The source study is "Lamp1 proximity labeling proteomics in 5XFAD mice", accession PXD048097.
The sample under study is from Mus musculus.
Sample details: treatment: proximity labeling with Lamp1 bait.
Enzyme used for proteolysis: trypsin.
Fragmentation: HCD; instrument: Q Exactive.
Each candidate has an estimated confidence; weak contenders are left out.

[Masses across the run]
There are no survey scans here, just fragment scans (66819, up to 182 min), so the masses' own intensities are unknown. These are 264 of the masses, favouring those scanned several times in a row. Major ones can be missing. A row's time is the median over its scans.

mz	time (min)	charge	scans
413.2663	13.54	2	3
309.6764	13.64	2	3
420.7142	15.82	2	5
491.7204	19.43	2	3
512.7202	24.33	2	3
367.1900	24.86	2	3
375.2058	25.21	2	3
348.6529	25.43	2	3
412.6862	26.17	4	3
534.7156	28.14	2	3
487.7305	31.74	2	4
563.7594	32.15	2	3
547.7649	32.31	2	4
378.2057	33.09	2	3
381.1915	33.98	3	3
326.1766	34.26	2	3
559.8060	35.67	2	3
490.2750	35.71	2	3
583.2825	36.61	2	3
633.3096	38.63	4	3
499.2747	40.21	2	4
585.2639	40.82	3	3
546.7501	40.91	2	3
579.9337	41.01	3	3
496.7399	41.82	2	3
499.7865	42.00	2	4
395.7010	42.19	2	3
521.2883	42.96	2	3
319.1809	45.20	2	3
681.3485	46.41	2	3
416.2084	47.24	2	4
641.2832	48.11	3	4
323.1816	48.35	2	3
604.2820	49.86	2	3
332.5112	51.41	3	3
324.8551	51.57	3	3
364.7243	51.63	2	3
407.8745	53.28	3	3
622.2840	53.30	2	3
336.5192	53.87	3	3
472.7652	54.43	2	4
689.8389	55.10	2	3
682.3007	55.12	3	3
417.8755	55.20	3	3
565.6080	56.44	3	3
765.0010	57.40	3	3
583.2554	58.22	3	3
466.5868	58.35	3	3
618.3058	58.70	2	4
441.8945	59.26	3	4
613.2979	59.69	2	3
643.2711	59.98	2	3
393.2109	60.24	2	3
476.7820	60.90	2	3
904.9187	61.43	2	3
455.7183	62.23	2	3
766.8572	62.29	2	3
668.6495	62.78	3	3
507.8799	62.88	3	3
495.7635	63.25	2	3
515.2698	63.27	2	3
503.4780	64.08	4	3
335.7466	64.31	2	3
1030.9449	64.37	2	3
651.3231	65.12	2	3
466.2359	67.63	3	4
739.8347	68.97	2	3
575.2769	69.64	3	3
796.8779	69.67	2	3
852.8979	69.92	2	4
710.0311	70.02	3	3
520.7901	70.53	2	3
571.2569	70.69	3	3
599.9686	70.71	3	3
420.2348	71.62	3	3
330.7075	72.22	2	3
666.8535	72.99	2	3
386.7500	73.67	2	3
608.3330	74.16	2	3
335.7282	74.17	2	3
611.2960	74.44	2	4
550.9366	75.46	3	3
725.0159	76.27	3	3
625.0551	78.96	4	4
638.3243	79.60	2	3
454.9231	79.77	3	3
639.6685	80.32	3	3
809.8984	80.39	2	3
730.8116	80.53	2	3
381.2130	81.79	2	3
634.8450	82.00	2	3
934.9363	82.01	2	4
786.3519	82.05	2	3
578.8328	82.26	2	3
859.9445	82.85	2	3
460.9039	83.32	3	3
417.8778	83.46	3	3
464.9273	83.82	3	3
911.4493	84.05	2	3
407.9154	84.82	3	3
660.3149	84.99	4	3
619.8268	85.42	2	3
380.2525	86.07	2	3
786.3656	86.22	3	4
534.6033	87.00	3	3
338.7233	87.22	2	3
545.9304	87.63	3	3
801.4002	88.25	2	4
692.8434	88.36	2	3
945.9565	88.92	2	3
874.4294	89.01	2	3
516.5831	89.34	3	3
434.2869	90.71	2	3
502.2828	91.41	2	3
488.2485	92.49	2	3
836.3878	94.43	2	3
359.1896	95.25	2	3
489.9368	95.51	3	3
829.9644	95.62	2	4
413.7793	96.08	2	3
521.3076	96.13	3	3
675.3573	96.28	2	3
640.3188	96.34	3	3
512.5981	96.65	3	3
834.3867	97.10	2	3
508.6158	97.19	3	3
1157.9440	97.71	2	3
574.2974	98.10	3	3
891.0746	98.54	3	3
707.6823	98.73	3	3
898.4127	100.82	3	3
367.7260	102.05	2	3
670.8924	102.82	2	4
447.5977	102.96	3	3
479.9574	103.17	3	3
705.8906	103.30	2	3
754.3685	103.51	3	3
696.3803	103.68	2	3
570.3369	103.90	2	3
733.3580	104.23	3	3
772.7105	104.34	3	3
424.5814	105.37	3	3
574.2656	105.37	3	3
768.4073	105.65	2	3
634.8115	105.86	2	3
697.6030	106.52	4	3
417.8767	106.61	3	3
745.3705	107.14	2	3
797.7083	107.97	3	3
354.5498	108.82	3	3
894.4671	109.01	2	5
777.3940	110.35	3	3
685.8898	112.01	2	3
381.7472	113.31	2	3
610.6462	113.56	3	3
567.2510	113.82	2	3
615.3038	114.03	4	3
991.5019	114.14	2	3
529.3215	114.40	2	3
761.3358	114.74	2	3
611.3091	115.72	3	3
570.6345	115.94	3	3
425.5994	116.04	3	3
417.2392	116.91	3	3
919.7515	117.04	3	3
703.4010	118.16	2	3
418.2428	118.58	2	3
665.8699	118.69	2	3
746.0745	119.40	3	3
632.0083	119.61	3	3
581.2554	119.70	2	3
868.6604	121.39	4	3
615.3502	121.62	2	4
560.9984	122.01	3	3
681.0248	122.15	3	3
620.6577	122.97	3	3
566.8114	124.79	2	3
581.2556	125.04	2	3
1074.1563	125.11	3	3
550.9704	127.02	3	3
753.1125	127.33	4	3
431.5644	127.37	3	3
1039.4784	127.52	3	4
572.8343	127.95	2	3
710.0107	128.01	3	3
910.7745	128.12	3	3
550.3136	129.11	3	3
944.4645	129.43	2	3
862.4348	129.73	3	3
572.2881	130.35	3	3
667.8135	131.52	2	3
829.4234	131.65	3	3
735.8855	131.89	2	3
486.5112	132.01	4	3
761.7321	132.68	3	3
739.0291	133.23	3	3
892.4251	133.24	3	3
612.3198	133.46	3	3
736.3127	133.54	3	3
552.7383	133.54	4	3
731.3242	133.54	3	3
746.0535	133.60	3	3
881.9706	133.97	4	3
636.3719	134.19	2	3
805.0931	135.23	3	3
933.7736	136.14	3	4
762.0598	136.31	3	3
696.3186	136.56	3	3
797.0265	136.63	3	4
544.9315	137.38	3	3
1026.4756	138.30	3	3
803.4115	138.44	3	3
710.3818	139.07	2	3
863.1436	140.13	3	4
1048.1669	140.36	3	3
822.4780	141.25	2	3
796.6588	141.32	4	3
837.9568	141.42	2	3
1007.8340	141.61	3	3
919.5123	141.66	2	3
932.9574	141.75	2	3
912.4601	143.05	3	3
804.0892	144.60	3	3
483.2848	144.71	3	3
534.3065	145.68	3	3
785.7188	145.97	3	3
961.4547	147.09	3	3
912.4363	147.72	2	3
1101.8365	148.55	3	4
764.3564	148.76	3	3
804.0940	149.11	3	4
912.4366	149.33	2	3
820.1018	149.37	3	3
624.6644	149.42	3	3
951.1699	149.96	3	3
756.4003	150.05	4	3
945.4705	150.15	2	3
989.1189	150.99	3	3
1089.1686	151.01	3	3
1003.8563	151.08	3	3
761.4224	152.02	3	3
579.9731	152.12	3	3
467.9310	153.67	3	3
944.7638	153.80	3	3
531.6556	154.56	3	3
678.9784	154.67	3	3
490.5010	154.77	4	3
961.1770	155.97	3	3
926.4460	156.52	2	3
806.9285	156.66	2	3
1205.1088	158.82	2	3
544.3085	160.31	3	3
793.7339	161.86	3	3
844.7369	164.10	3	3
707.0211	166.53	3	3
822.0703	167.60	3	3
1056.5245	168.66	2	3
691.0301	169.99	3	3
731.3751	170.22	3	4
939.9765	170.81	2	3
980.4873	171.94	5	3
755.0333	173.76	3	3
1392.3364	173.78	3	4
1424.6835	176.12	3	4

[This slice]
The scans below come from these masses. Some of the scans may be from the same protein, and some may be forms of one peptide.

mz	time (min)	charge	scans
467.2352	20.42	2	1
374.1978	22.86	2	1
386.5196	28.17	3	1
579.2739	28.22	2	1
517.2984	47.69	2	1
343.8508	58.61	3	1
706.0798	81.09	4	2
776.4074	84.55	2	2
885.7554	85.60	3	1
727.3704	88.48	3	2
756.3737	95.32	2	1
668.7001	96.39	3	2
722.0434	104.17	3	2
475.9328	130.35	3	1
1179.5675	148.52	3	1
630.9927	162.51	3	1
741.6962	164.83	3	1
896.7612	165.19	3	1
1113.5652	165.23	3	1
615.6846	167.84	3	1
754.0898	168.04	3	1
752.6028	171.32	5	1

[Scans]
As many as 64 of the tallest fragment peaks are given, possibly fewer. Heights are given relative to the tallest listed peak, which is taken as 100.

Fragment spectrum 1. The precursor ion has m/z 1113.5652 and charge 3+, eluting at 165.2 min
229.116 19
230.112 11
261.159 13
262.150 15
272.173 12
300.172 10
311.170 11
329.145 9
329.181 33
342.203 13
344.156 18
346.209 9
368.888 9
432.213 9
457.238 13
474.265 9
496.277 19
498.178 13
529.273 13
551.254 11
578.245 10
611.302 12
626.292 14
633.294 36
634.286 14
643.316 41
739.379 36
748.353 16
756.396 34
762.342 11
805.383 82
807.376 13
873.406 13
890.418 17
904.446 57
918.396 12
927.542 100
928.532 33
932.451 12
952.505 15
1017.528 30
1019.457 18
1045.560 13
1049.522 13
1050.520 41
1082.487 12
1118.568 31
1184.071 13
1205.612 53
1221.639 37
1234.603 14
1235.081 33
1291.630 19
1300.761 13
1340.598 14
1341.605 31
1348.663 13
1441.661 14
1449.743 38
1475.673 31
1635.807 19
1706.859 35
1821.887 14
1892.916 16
Candidate peptides: unknown

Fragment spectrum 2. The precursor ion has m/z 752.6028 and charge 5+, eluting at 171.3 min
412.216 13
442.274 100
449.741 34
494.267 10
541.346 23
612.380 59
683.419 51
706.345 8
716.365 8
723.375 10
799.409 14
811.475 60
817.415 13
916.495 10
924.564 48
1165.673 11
Candidate peptides:
- LHPAPEATVAATC[Carbamidomethyl]AFPSVQAAVDSTVQILQAAVPVAR via the M+2 peak (highly likely, 90%)
Marked peaks:
442.274 → y4
811.475 → y8
612.380 → y6
683.419 → y7
924.564 → y9
449.741 → b9-H2O^2
541.346 → y5
799.409 → b8-H2O
412.216 → int. PSVQ
817.415 → b8
494.267 → b10^2
916.495 → b9
716.365 → b7

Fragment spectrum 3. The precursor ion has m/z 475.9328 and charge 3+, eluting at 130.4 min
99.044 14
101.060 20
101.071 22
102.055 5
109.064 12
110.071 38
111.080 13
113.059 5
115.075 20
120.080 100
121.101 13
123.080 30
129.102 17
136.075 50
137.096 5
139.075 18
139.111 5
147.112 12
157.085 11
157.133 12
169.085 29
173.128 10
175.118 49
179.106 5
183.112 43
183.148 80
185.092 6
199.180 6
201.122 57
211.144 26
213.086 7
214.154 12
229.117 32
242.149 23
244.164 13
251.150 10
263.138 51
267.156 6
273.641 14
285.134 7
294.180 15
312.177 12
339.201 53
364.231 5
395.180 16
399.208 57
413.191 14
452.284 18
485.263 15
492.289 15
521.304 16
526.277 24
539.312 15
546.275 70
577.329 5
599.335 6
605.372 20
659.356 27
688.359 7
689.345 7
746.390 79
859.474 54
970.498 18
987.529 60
Candidate peptides:
- LDPIQLSIFSHR (almost certain, 99%)
Marked peaks:
120.080 → immonium F
183.148 → int. PI-CO
746.390 → y6
546.275 → y4
987.529 → y8
201.122 → a2
399.208 → y3
859.474 → y7
339.201 → int. PIQ
175.118 → y1
110.071 → immonium H
229.117 → b2
659.356 → y5
211.144 → int. PI
242.149 → int. IQ
101.071 → immonium Q
970.498 → y8-NH3
452.284 → int. PIQL
485.263 → y8-H2O^2
539.312 → int. PIQLS
273.641 → y4^2
214.154 → int. IQ-CO
312.177 → y2
213.086 → int. DP
599.335 → y10^2
185.092 → int. DP-CO

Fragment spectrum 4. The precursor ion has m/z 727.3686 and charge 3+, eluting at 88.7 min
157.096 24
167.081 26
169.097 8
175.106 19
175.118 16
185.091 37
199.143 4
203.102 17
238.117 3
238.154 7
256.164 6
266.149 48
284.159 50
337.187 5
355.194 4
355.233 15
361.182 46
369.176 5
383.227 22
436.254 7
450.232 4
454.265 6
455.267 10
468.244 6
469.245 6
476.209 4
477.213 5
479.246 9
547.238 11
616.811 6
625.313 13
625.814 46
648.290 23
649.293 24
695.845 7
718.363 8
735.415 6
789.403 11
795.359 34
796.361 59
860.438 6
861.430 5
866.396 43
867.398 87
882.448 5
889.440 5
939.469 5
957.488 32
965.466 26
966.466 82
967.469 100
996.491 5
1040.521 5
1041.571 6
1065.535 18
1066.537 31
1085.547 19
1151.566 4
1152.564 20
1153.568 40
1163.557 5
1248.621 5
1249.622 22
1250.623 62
Candidate peptides:
- GGLHTVAVM[Oxidation]NVGAPAAGMNAAVR (highly likely, 90%)
Marked peaks:
957.488 → y10
1085.547 → y12
175.118 → y1
789.403 → y8
479.246 → y10^2
718.363 → y7
735.415 → b8
860.438 → y9
882.448 → b9
996.491 → b10
Probably mixed in: TTPSVVAFTADGER, 2+, precursor 725.86. Ions: b2 203.102, y3 361.182, y4 476.209, y6 648.290, y7 795.359, y8 866.396, y9 965.466, y11 1151.566, y12 1248.621

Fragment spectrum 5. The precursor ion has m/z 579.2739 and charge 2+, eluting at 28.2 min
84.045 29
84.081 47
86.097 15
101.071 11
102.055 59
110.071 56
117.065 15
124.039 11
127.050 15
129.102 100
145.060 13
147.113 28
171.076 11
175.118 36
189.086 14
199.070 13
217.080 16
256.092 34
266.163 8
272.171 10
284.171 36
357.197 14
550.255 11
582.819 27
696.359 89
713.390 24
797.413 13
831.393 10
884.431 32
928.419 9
Candidate peptides:
- GSESTPDSLHK (almost certain, 99%)
Marked peaks:
129.102 → y1-H2O
696.359 → y6
102.055 → immonium E
110.071 → immonium H
84.081 → immonium K-NH3
284.171 → y2
256.092 → b3-H2O
884.431 → y8
84.045 → immonium E-H2O
147.113 → y1
217.080 → int. SE
127.050 → b2-H2O
117.065 → a2
86.097 → immonium L/I
189.086 → int. ST
145.060 → b2
797.413 → y7
199.070 → int. SE-H2O
171.076 → int. ST-H2O
266.163 → y2-H2O

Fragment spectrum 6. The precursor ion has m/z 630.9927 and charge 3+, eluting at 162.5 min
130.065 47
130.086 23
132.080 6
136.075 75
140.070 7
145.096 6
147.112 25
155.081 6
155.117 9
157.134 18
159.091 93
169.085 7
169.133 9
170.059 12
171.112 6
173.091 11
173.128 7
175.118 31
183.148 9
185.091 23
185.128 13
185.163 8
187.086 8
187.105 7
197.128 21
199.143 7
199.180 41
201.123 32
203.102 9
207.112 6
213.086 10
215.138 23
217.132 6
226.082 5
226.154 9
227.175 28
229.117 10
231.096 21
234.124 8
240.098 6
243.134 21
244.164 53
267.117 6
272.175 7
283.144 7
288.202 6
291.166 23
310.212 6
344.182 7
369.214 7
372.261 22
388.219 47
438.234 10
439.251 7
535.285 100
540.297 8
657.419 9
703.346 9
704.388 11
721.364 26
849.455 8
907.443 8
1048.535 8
Candidate peptides:
- LLTELETPSWWPFGSK (highly likely, 90%)
Marked peaks:
535.285 → y5
159.091 → immonium W
199.180 → a2
227.175 → b2
721.364 → y6
147.112 → y1
291.166 → y3
130.086 → y1-NH3
438.234 → y4
907.443 → y7
344.182 → int. LTE
439.251 → b4-H2O
310.212 → b3-H2O

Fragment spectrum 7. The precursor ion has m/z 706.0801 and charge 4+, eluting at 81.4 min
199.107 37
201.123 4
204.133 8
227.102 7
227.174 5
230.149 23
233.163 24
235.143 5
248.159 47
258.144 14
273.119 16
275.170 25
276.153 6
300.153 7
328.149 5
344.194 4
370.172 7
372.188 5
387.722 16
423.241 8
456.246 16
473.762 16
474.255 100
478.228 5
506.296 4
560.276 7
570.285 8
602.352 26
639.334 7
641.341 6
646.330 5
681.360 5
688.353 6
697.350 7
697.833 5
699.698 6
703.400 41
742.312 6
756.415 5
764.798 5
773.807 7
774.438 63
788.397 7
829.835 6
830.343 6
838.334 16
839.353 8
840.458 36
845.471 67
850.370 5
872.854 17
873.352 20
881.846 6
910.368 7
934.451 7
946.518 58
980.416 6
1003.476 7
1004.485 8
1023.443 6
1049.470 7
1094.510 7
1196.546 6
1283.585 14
Candidate peptides:
- TPTGNVWM[Oxidation]THEEM[Oxidation]ESLTAATKPETK (almost certain, 99%)
Marked peaks:
474.255 → y4
845.471 → y8
774.438 → y7
946.518 → y9
248.159 → y2
703.400 → y6
199.107 → b2
602.352 → y5
230.149 → y2-H2O
873.352 → b15-NH3^2
872.854 → b15-H2O^2
473.762 → y9^2
273.119 → int. TGN
456.246 → y4-H2O
838.334 → b14^2
387.722 → y7^2
423.241 → y8^2
570.285 → b6
773.807 → b13^2
370.172 → int. PTGN
300.153 → b3
227.102 → int. PE
830.343 → b14-NH3^2 isotope
881.846 → b15^2
980.416 → b17-NH3^2
829.835 → b14-NH3^2
328.149 → int. PET
756.415 → y7-H2O
372.188 → int. TGNV
201.123 → int. SL

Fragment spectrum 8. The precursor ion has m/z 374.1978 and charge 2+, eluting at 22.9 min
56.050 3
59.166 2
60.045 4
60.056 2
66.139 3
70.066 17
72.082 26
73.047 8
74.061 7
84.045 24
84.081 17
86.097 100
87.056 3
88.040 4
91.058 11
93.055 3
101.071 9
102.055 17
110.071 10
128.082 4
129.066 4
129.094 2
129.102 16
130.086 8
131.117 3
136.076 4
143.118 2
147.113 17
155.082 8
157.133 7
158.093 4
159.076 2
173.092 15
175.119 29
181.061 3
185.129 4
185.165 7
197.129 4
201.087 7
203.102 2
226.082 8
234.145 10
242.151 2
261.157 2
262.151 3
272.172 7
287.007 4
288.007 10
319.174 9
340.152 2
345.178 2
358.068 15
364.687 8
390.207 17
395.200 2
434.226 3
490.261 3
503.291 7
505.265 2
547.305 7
Candidate peptides:
- AELAESK (less likely, 30%)
- none of these (more likely than not, 70%)
Marked peaks:
86.097 → immonium L/I
84.045 → immonium E-H2O
84.081 → immonium K-NH3
102.055 → immonium E
147.113 → y1
129.102 → y1-H2O
173.092 → a2
234.145 → y2
130.086 → y1-NH3
547.305 → y5
201.087 → b2
60.045 → immonium S
434.226 → y4
345.178 → y3-H2O

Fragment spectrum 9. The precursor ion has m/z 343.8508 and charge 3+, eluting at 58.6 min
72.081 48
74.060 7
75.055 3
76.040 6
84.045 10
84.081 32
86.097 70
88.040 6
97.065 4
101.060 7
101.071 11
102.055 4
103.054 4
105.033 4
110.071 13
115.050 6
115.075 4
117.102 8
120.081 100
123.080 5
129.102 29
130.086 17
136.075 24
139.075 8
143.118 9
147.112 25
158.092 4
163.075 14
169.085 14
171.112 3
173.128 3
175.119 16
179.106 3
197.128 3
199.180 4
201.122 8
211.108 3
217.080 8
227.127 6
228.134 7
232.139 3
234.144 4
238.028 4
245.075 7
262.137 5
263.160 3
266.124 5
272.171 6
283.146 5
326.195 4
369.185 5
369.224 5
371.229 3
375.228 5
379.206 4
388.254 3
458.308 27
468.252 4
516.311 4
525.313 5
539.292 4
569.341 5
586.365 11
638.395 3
Candidate peptides:
- FDELHQLK (almost certain, 99%)
Marked peaks:
120.081 → immonium F
86.097 → immonium L/I
84.081 → immonium K-NH3
129.102 → y1-H2O
147.112 → y1
130.086 → y1-NH3
110.071 → immonium H
101.071 → immonium Q
84.045 → immonium E-H2O
74.060 → y1^2
88.040 → immonium D
525.313 → y4
102.055 → immonium E
379.206 → int. LHQ
388.254 → y3
371.229 → y3-NH3
263.160 → y4^2
638.395 → y5

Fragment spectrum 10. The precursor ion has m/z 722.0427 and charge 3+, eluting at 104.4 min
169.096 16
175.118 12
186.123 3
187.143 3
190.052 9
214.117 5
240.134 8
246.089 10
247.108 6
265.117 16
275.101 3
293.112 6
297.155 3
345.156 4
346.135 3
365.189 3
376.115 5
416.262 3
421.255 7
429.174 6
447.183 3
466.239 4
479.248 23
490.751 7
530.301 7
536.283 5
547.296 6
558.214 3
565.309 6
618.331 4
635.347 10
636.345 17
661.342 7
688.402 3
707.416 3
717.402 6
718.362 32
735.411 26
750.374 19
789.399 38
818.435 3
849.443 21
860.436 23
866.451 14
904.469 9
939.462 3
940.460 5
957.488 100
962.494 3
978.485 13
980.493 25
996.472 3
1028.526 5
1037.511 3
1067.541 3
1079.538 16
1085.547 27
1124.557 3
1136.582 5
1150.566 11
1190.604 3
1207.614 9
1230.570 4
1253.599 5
Relative to scan 4, the neutral mass is about 15.98 Da lighter. Recurring here: scan 4's b8, y1, y7, y8, y9, y10, y10^2 and y12. Moved by the same mass: that scan's b9 to 866.451, b10 to 980.493.
Candidate peptides:
- GGLHTVAVMNVGAPAAGMNAAVR (almost certain, 99%)
Marked peaks:
957.488 → y10
789.399 → y8
718.362 → y7
1085.547 → y12
735.411 → b8
980.493 → b10
860.436 → y9
479.248 → y10^2
636.345 → b7
169.096 → int. AP
866.451 → b9
175.118 → y1
246.089 → int. MN
1207.614 → b13
240.134 → int. APA
490.751 → b10^2
661.342 → y6
530.301 → y5
717.402 → b8-H2O
565.309 → b6
547.296 → b6-H2O
1136.582 → b12
214.117 → int. NV
1028.526 → y11
940.460 → y10-NH3
618.331 → b7-H2O
466.239 → b5
345.156 → int. VMN
707.416 → a8
297.155 → int. GAPA
186.123 → int. NV-CO
416.262 → y4
365.189 → b4
Probably mixed in: EYATEVDVDFVR, 2+, precursor 721.84. Ions: b2 293.112, y3 421.255, y4 536.283, y5 635.347, y6 750.374, y7 849.443, y8 978.485, y9 1079.538, y10 1150.566

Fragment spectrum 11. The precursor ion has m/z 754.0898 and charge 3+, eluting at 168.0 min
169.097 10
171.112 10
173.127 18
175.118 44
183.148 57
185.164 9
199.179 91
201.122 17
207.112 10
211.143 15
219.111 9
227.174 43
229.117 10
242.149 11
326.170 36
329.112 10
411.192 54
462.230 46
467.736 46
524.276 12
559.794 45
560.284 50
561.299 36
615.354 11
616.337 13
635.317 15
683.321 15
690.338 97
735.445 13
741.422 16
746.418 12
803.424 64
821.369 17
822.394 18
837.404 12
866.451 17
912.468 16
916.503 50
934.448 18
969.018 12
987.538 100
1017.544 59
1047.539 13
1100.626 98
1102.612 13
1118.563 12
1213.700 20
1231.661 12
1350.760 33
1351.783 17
Candidate peptides:
- ILPLDGTAEHLLALLEVGTER (almost certain, 99%)
Marked peaks:
987.538 → y9
1100.626 → y10
690.338 → y6
199.179 → a2
803.424 → y7
1017.544 → y19^2
183.148 → int. LP-CO
916.503 → y8
462.230 → y4
175.118 → y1
227.174 → b2
561.299 → y5
326.170 → int. PLD
1350.760 → y12
1213.700 → y11
201.122 → int. LD-CO
912.468 → y17^2
211.143 → int. LP
1047.539 → b10
969.018 → y18^2
524.276 → b10^2
229.117 → int. LD

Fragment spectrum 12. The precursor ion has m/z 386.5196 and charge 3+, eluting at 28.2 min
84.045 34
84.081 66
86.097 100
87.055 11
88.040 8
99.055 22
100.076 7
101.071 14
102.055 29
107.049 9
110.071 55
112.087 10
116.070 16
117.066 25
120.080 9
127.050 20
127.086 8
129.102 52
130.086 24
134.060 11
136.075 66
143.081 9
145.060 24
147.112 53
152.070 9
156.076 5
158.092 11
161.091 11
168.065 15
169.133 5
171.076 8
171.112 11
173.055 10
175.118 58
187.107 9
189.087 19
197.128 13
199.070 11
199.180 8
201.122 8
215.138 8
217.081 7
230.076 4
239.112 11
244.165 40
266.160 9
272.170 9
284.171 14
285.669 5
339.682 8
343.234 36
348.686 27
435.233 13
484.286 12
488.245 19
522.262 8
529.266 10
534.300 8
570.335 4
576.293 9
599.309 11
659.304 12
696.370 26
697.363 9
The same neutral mass as scan 5, in a different charge state and at about the same time. Recurring here: scan 5's b2, y1, y2 and y6.
Candidate peptides:
- GSESTPDSLHK (almost certain, 99%)
Marked peaks:
86.097 → immonium L/I
84.081 → immonium K-NH3
110.071 → immonium H
147.112 → y1
129.102 → y1-H2O
84.045 → immonium E-H2O
102.055 → immonium E
348.686 → y6^2
696.370 → y6
117.066 → a2
145.060 → b2
130.086 → y1-NH3
127.050 → b2-H2O
284.171 → y2
484.286 → y4
599.309 → y5
266.160 → y2-H2O
339.682 → y6-H2O^2
88.040 → immonium D

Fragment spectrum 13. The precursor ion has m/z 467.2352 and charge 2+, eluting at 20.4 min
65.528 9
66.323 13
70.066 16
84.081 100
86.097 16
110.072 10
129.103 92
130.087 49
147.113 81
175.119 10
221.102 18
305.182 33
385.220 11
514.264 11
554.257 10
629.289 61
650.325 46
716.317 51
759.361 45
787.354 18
Candidate peptides:
- RLDEDSAK (almost certain, 99%)
Marked peaks:
84.081 → immonium K-NH3
129.103 → y1-H2O
147.113 → y1
629.289 → b5
716.317 → b6
130.087 → y1-NH3
759.361 → a7
305.182 → y3
787.354 → b7
86.097 → immonium L/I
514.264 → b4
385.220 → b3

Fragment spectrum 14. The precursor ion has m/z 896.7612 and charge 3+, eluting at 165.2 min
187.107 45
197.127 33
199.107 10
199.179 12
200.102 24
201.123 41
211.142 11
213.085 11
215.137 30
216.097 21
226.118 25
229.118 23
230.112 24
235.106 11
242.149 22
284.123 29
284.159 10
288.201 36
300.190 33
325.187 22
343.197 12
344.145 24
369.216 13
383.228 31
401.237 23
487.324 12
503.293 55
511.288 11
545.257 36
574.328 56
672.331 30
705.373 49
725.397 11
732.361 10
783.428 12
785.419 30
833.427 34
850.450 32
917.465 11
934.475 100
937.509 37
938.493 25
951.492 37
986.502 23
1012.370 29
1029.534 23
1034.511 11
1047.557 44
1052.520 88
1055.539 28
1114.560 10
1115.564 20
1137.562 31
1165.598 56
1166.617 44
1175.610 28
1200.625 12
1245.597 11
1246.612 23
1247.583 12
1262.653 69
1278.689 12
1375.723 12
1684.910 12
Candidate peptides:
- DLDFM[Oxidation]QDMPEGLLLDSDTFGALVK via the M+2 peak (about even, 60%)
- DLDFMQDM[Oxidation]PEGLLLDSDTFGALVK via the M+2 peak (less likely, 30%)
These differ only in where the modification sits.
Marked peaks, assuming the first:
1052.520 → y10
1165.598 → y11
201.123 → a2
833.427 → y8-NH3
284.123 → int. PEG
1012.370 → b8
344.145 → b3
229.118 → b2
242.149 → int. GAL
1278.689 → y12
487.324 → y5
1034.511 → y10-H2O

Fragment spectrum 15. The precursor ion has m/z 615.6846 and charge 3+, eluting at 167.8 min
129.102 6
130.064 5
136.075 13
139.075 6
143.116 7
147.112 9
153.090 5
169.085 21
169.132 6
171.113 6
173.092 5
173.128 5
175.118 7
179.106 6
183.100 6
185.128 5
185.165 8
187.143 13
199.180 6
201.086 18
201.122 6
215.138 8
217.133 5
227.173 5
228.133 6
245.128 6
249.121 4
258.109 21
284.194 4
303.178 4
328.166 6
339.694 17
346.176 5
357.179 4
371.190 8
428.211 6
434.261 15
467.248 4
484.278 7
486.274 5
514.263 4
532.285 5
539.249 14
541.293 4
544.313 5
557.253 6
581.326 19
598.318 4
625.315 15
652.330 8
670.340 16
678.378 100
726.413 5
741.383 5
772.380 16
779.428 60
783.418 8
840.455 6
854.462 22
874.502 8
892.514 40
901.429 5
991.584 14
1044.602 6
Candidate peptides:
- EAVQELLAVLTPFTSVK (almost certain, 99%)
Marked peaks:
678.378 → y6
779.428 → y7
892.514 → y8
854.462 → b8
258.109 → int. QE
581.326 → y5
201.086 → b2
339.694 → y6^2
670.340 → b6
434.261 → y4
539.249 → b5-H2O
991.584 → y9
187.143 → int. LT-CO
147.112 → y1
874.502 → y8-H2O
215.138 → int. LT
783.418 → b7
652.330 → b6-H2O
371.190 → int. QEL
484.278 → int. QELL
143.116 → int. AV-CO
245.128 → int. PF
1044.602 → y10-H2O
328.166 → int. TPF-H2O
428.211 → b4
199.180 → int. LL-CO
228.133 → int. VQ
557.253 → b5
129.102 → y1-H2O
171.113 → int. AV
346.176 → int. TPF
217.133 → int. PF-CO
185.128 → int. LA
227.173 → int. LL
173.092 → a2
284.194 → int. LAV
249.121 → int. FT

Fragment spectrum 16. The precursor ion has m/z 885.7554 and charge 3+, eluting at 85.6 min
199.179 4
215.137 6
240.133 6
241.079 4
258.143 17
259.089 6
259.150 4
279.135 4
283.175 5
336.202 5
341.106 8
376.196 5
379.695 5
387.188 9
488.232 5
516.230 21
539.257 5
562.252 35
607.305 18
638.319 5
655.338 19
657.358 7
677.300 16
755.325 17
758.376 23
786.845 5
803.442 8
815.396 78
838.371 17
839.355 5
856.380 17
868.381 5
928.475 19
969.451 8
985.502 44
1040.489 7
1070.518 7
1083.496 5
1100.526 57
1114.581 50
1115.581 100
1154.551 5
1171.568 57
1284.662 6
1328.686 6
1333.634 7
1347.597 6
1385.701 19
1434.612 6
Candidate peptides:
- SGLEEPGKDGDGQTLAN[Deamidated]GLGPVGESNR (almost certain, 99%)
Marked peaks:
815.396 → y8
1171.568 → y12
1100.526 → y11
985.502 → y10
562.252 → y5
758.376 → y7
516.230 → b5
1385.701 → y14
928.475 → y9
258.143 → b3
677.300 → b14-H2O^2
387.188 → b4
1070.518 → y22^2
1284.662 → y13
215.137 → int. TL
240.133 → b3-H2O
1154.551 → y12-NH3
488.232 → a5
376.196 → y3
379.695 → y7^2
283.175 → int. PGK
1083.496 → y11-NH3

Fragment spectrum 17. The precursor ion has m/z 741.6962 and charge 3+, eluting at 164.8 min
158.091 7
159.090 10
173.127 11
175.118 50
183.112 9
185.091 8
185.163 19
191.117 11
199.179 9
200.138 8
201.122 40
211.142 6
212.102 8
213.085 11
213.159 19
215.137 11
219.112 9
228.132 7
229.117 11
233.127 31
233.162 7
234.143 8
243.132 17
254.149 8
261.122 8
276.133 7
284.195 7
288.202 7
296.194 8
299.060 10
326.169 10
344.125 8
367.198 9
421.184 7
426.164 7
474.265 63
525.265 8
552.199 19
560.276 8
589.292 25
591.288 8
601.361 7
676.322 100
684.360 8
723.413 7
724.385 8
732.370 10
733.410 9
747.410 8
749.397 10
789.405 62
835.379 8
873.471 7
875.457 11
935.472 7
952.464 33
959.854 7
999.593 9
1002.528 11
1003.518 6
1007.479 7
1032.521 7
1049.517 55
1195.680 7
Candidate peptides:
- AFGFNVLFYDPYLSDGIER (almost certain, 99%)
Marked peaks:
676.322 → y6
474.265 → y4
789.405 → y7
1049.517 → y9
175.118 → y1
201.122 → int. LS
952.464 → y8
233.127 → int. PY-CO
589.292 → y5
213.159 → int. VL
185.163 → int. VL-CO
243.132 → int. IE
173.127 → int. LS-CO
215.137 → int. IE-CO
191.117 → a2
213.085 → int. DP
732.370 → b7-NH3
749.397 → b7
219.112 → b2
183.112 → int. LS-H2O
261.122 → int. PY
185.091 → int. DP-CO
525.265 → y9^2
158.091 → y1-NH3
276.133 → b3
426.164 → int. FYD

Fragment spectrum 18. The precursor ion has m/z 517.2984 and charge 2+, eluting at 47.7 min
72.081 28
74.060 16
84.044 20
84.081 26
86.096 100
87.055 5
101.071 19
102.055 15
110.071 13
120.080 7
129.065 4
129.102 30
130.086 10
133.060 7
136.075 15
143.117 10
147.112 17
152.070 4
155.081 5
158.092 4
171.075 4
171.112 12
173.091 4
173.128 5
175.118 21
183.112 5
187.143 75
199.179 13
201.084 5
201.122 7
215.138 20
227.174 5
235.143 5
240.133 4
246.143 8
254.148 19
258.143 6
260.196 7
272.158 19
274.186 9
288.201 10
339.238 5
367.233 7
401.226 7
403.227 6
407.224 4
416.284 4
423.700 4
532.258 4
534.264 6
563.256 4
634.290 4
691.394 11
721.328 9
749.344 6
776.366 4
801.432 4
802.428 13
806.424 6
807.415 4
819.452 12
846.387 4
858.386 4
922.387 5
Candidate peptides:
- TIQSSTGVIK (almost certain, 99%)
Marked peaks:
86.096 → immonium L/I
187.143 → a2
129.102 → y1-H2O
72.081 → immonium V
84.081 → immonium K-NH3
215.138 → b2
84.044 → immonium Q-NH3
101.071 → immonium Q
147.112 → y1
74.060 → a1
802.428 → y8-NH3
819.452 → y8
691.394 → y7
130.086 → y1-NH3
260.196 → y2
401.226 → y8-H2O^2
258.143 → int. TGV
416.284 → y4
240.133 → int. TGV-H2O

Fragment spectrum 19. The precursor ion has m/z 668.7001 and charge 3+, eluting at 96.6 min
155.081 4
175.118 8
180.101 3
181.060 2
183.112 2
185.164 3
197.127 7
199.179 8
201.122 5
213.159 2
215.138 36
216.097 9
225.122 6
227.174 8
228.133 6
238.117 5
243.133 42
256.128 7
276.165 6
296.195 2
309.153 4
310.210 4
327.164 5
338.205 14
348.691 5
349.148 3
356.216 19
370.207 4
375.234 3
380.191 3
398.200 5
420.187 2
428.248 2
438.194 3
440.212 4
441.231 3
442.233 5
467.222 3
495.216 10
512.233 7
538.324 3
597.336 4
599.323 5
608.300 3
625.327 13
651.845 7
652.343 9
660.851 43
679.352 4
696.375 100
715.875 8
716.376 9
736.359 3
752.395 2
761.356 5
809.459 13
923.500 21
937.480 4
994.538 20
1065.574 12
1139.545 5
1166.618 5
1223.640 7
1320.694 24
Candidate peptides:
- ELLLSQPGTAANIPSHVTR (almost certain, 99%)
Marked peaks:
696.375 → y6
660.851 → y13^2
243.133 → b2
215.138 → a2
1320.694 → y13
923.500 → y8
994.538 → y9
356.216 → b3
338.205 → b3-H2O
809.459 → y7
1065.574 → y10
652.343 → y13-NH3^2
716.376 → y14-H2O^2 isotope
216.097 → int. SQ
715.875 → y14-H2O^2
227.174 → int. LL
199.179 → int. LL-CO
175.118 → y1
256.128 → int. PGT
1223.640 → y12
651.845 → y13-H2O^2
276.165 → y2
225.122 → b2-H2O
228.133 → int. NI
398.200 → int. PGTAA
599.323 → y5
201.122 → int. LS
327.164 → int. PGTA
1166.618 → y11
238.117 → int. PGT-H2O
348.691 → y6^2
155.081 → int. PG
679.352 → y6-NH3
370.207 → int. AANI
375.234 → y3
538.324 → b5-H2O
183.112 → int. LS-H2O

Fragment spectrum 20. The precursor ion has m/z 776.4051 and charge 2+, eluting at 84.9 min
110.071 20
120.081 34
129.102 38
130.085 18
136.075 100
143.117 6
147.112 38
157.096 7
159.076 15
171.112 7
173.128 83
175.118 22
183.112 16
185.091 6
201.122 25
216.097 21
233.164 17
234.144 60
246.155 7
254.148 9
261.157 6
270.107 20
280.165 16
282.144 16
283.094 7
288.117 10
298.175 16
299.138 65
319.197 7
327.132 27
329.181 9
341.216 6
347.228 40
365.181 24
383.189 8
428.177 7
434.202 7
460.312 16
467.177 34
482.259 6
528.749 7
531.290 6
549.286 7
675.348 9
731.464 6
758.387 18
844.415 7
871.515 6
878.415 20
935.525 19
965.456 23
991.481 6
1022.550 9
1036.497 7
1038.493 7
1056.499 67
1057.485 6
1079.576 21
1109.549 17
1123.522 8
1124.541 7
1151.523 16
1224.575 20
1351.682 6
Candidate peptides:
- SLPSDPPPSSAVELR (less likely, 35%)
- none of these (more likely than not, 65%)
Marked peaks:
173.128 → a2
201.122 → b2
965.456 → b10
175.118 → y1
878.415 → b9
298.175 → b3
280.165 → b3-H2O
183.112 → b2-H2O
1036.497 → b11
1351.682 → y13

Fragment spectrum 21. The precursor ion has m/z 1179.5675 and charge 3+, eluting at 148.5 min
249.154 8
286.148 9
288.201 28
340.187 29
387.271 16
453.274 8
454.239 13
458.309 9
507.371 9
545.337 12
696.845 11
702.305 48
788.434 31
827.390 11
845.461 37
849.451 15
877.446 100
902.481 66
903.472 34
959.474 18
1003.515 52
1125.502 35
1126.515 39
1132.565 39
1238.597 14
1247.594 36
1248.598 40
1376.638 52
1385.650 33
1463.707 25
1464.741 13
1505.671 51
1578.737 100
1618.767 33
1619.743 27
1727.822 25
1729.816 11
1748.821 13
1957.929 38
Candidate peptides:
- ERPAPPGTAPPSYAADPLELEEDETGGGWSAVLR via the M+1 peak (almost certain, 99%)
Marked peaks:
1578.737 → b16
877.446 → b9
902.481 → y9
1003.515 → y10
1376.638 → y13
1505.671 → y14
1248.598 → y12 isotope
1132.565 → y11
1957.929 → y18
845.461 → y8
1247.594 → y12
1618.767 → y15
788.434 → y7
340.187 → int. PLE
288.201 → y2
1463.707 → b15
959.474 → b19^2
387.271 → y3
849.451 → a9
454.239 → b4
545.337 → y5
1729.816 → y16-H2O
696.845 → b14^2
458.309 → y4
286.148 → b2

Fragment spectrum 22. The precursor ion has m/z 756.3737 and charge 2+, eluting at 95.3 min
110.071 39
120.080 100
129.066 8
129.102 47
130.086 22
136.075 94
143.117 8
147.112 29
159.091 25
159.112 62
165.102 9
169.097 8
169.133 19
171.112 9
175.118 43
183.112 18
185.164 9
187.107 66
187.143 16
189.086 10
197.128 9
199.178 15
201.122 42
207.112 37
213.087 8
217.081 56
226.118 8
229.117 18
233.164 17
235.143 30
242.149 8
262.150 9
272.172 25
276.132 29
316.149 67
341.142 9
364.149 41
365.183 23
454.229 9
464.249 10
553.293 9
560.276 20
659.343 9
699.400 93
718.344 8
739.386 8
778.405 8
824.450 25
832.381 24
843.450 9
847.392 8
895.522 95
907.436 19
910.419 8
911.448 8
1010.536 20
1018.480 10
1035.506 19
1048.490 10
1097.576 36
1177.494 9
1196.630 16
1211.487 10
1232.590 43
Candidate peptides:
- SEFLQESNLVM[Oxidation]AK (almost certain, 99%)
Marked peaks:
120.080 → immonium F
217.081 → b2
129.102 → y1-H2O
201.122 → y2-NH3
364.149 → b3
147.112 → y1
365.183 → y3
130.086 → y1-NH3
1035.506 → y9
189.086 → a2
1018.480 → y9-NH3
1048.490 → b9
464.249 → y4
454.229 → y8^2
843.450 → y8-CH4SO
778.405 → y7
Probably mixed in: SVEVSDPVPAGDLVK, 2+, precursor 756.40. Ions: b2 187.107, b3 316.149, y7 699.400, y9 895.522, y11 1097.576

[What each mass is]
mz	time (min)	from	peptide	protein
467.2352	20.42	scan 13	RLDEDSAK	Ppfia3
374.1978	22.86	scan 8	AELAESK (only a guess)	Tpm3 (or a close relative), if the peptide is right
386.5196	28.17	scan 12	GSESTPDSLHK	Ppfia3
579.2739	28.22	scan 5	GSESTPDSLHK	Ppfia3
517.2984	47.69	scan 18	TIQSSTGVIK	Dlgap1
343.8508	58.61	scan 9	FDELHQLK	Dlgap1 (or a close relative)
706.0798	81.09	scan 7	TPTGNVWM[Oxidation]THEEM[Oxidation]ESLTAATKPETK	Ppfia3
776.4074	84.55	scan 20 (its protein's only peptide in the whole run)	SLPSDPPPSSAVELR (only a guess)	Akap13, if the peptide is right (rests on one peptide)
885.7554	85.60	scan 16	SGLEEPGKDGDGQTLAN[Deamidated]GLGPVGESNR	Ppfia3
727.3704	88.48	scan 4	GGLHTVAVM[Oxidation]NVGAPAAGMNAAVR	Pfkm
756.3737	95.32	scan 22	SEFLQESNLVM[Oxidation]AK	Ttc7b
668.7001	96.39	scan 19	ELLLSQPGTAANIPSHVTR	Snap47
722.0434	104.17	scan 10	GGLHTVAVMNVGAPAAGMNAAVR	Pfkm
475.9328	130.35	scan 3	LDPIQLSIFSHR	Oplah
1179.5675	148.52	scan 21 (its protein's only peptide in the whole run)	ERPAPPGTAPPSYAADPLELEEDETGGGWSAVLR via the M+1 peak	Pgbd5 (rests on one peptide)
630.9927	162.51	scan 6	LLTELETPSWWPFGSK	Snap47
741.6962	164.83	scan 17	AFGFNVLFYDPYLSDGIER	Ctbp1
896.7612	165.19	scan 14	DLDFM[Oxidation]QDMPEGLLLDSDTFGALVK via the M+2 peak (site uncertain)	Pip5k1c
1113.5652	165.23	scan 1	not assigned	-
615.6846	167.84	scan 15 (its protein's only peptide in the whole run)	EAVQELLAVLTPFTSVK	Stk11ip (rests on one peptide)
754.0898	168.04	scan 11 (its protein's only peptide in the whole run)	ILPLDGTAEHLLALLEVGTER	Kndc1 (rests on one peptide)
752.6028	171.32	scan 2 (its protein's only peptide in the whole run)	LHPAPEATVAATC[Carbamidomethyl]AFPSVQAAVDSTVQILQAAVPVAR via the M+2 peak	Ldhd (rests on one peptide)

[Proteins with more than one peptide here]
- Scans 5, 7, 12, 13 and 16: 4 peptides of Liprin-alpha-3 (Ppfia3, P60469). These scans cover residues 207-233, 746-756, 915-939 and 1115-1122 of its 1194 residues.
- Scans 6 and 19: 2 peptides of Synaptosomal-associated protein 47 (Snap47, Q8R570). These scans cover residues 100-118 and 167-182 of its 413 residues.
- Scans 9 and 18: 2 peptides of Disks large-associated protein 1 (Dlgap1, Q9D415). These scans cover residues 531-540 and 903-910 of its 992 residues. 1 of the peptides could also come from a close relative.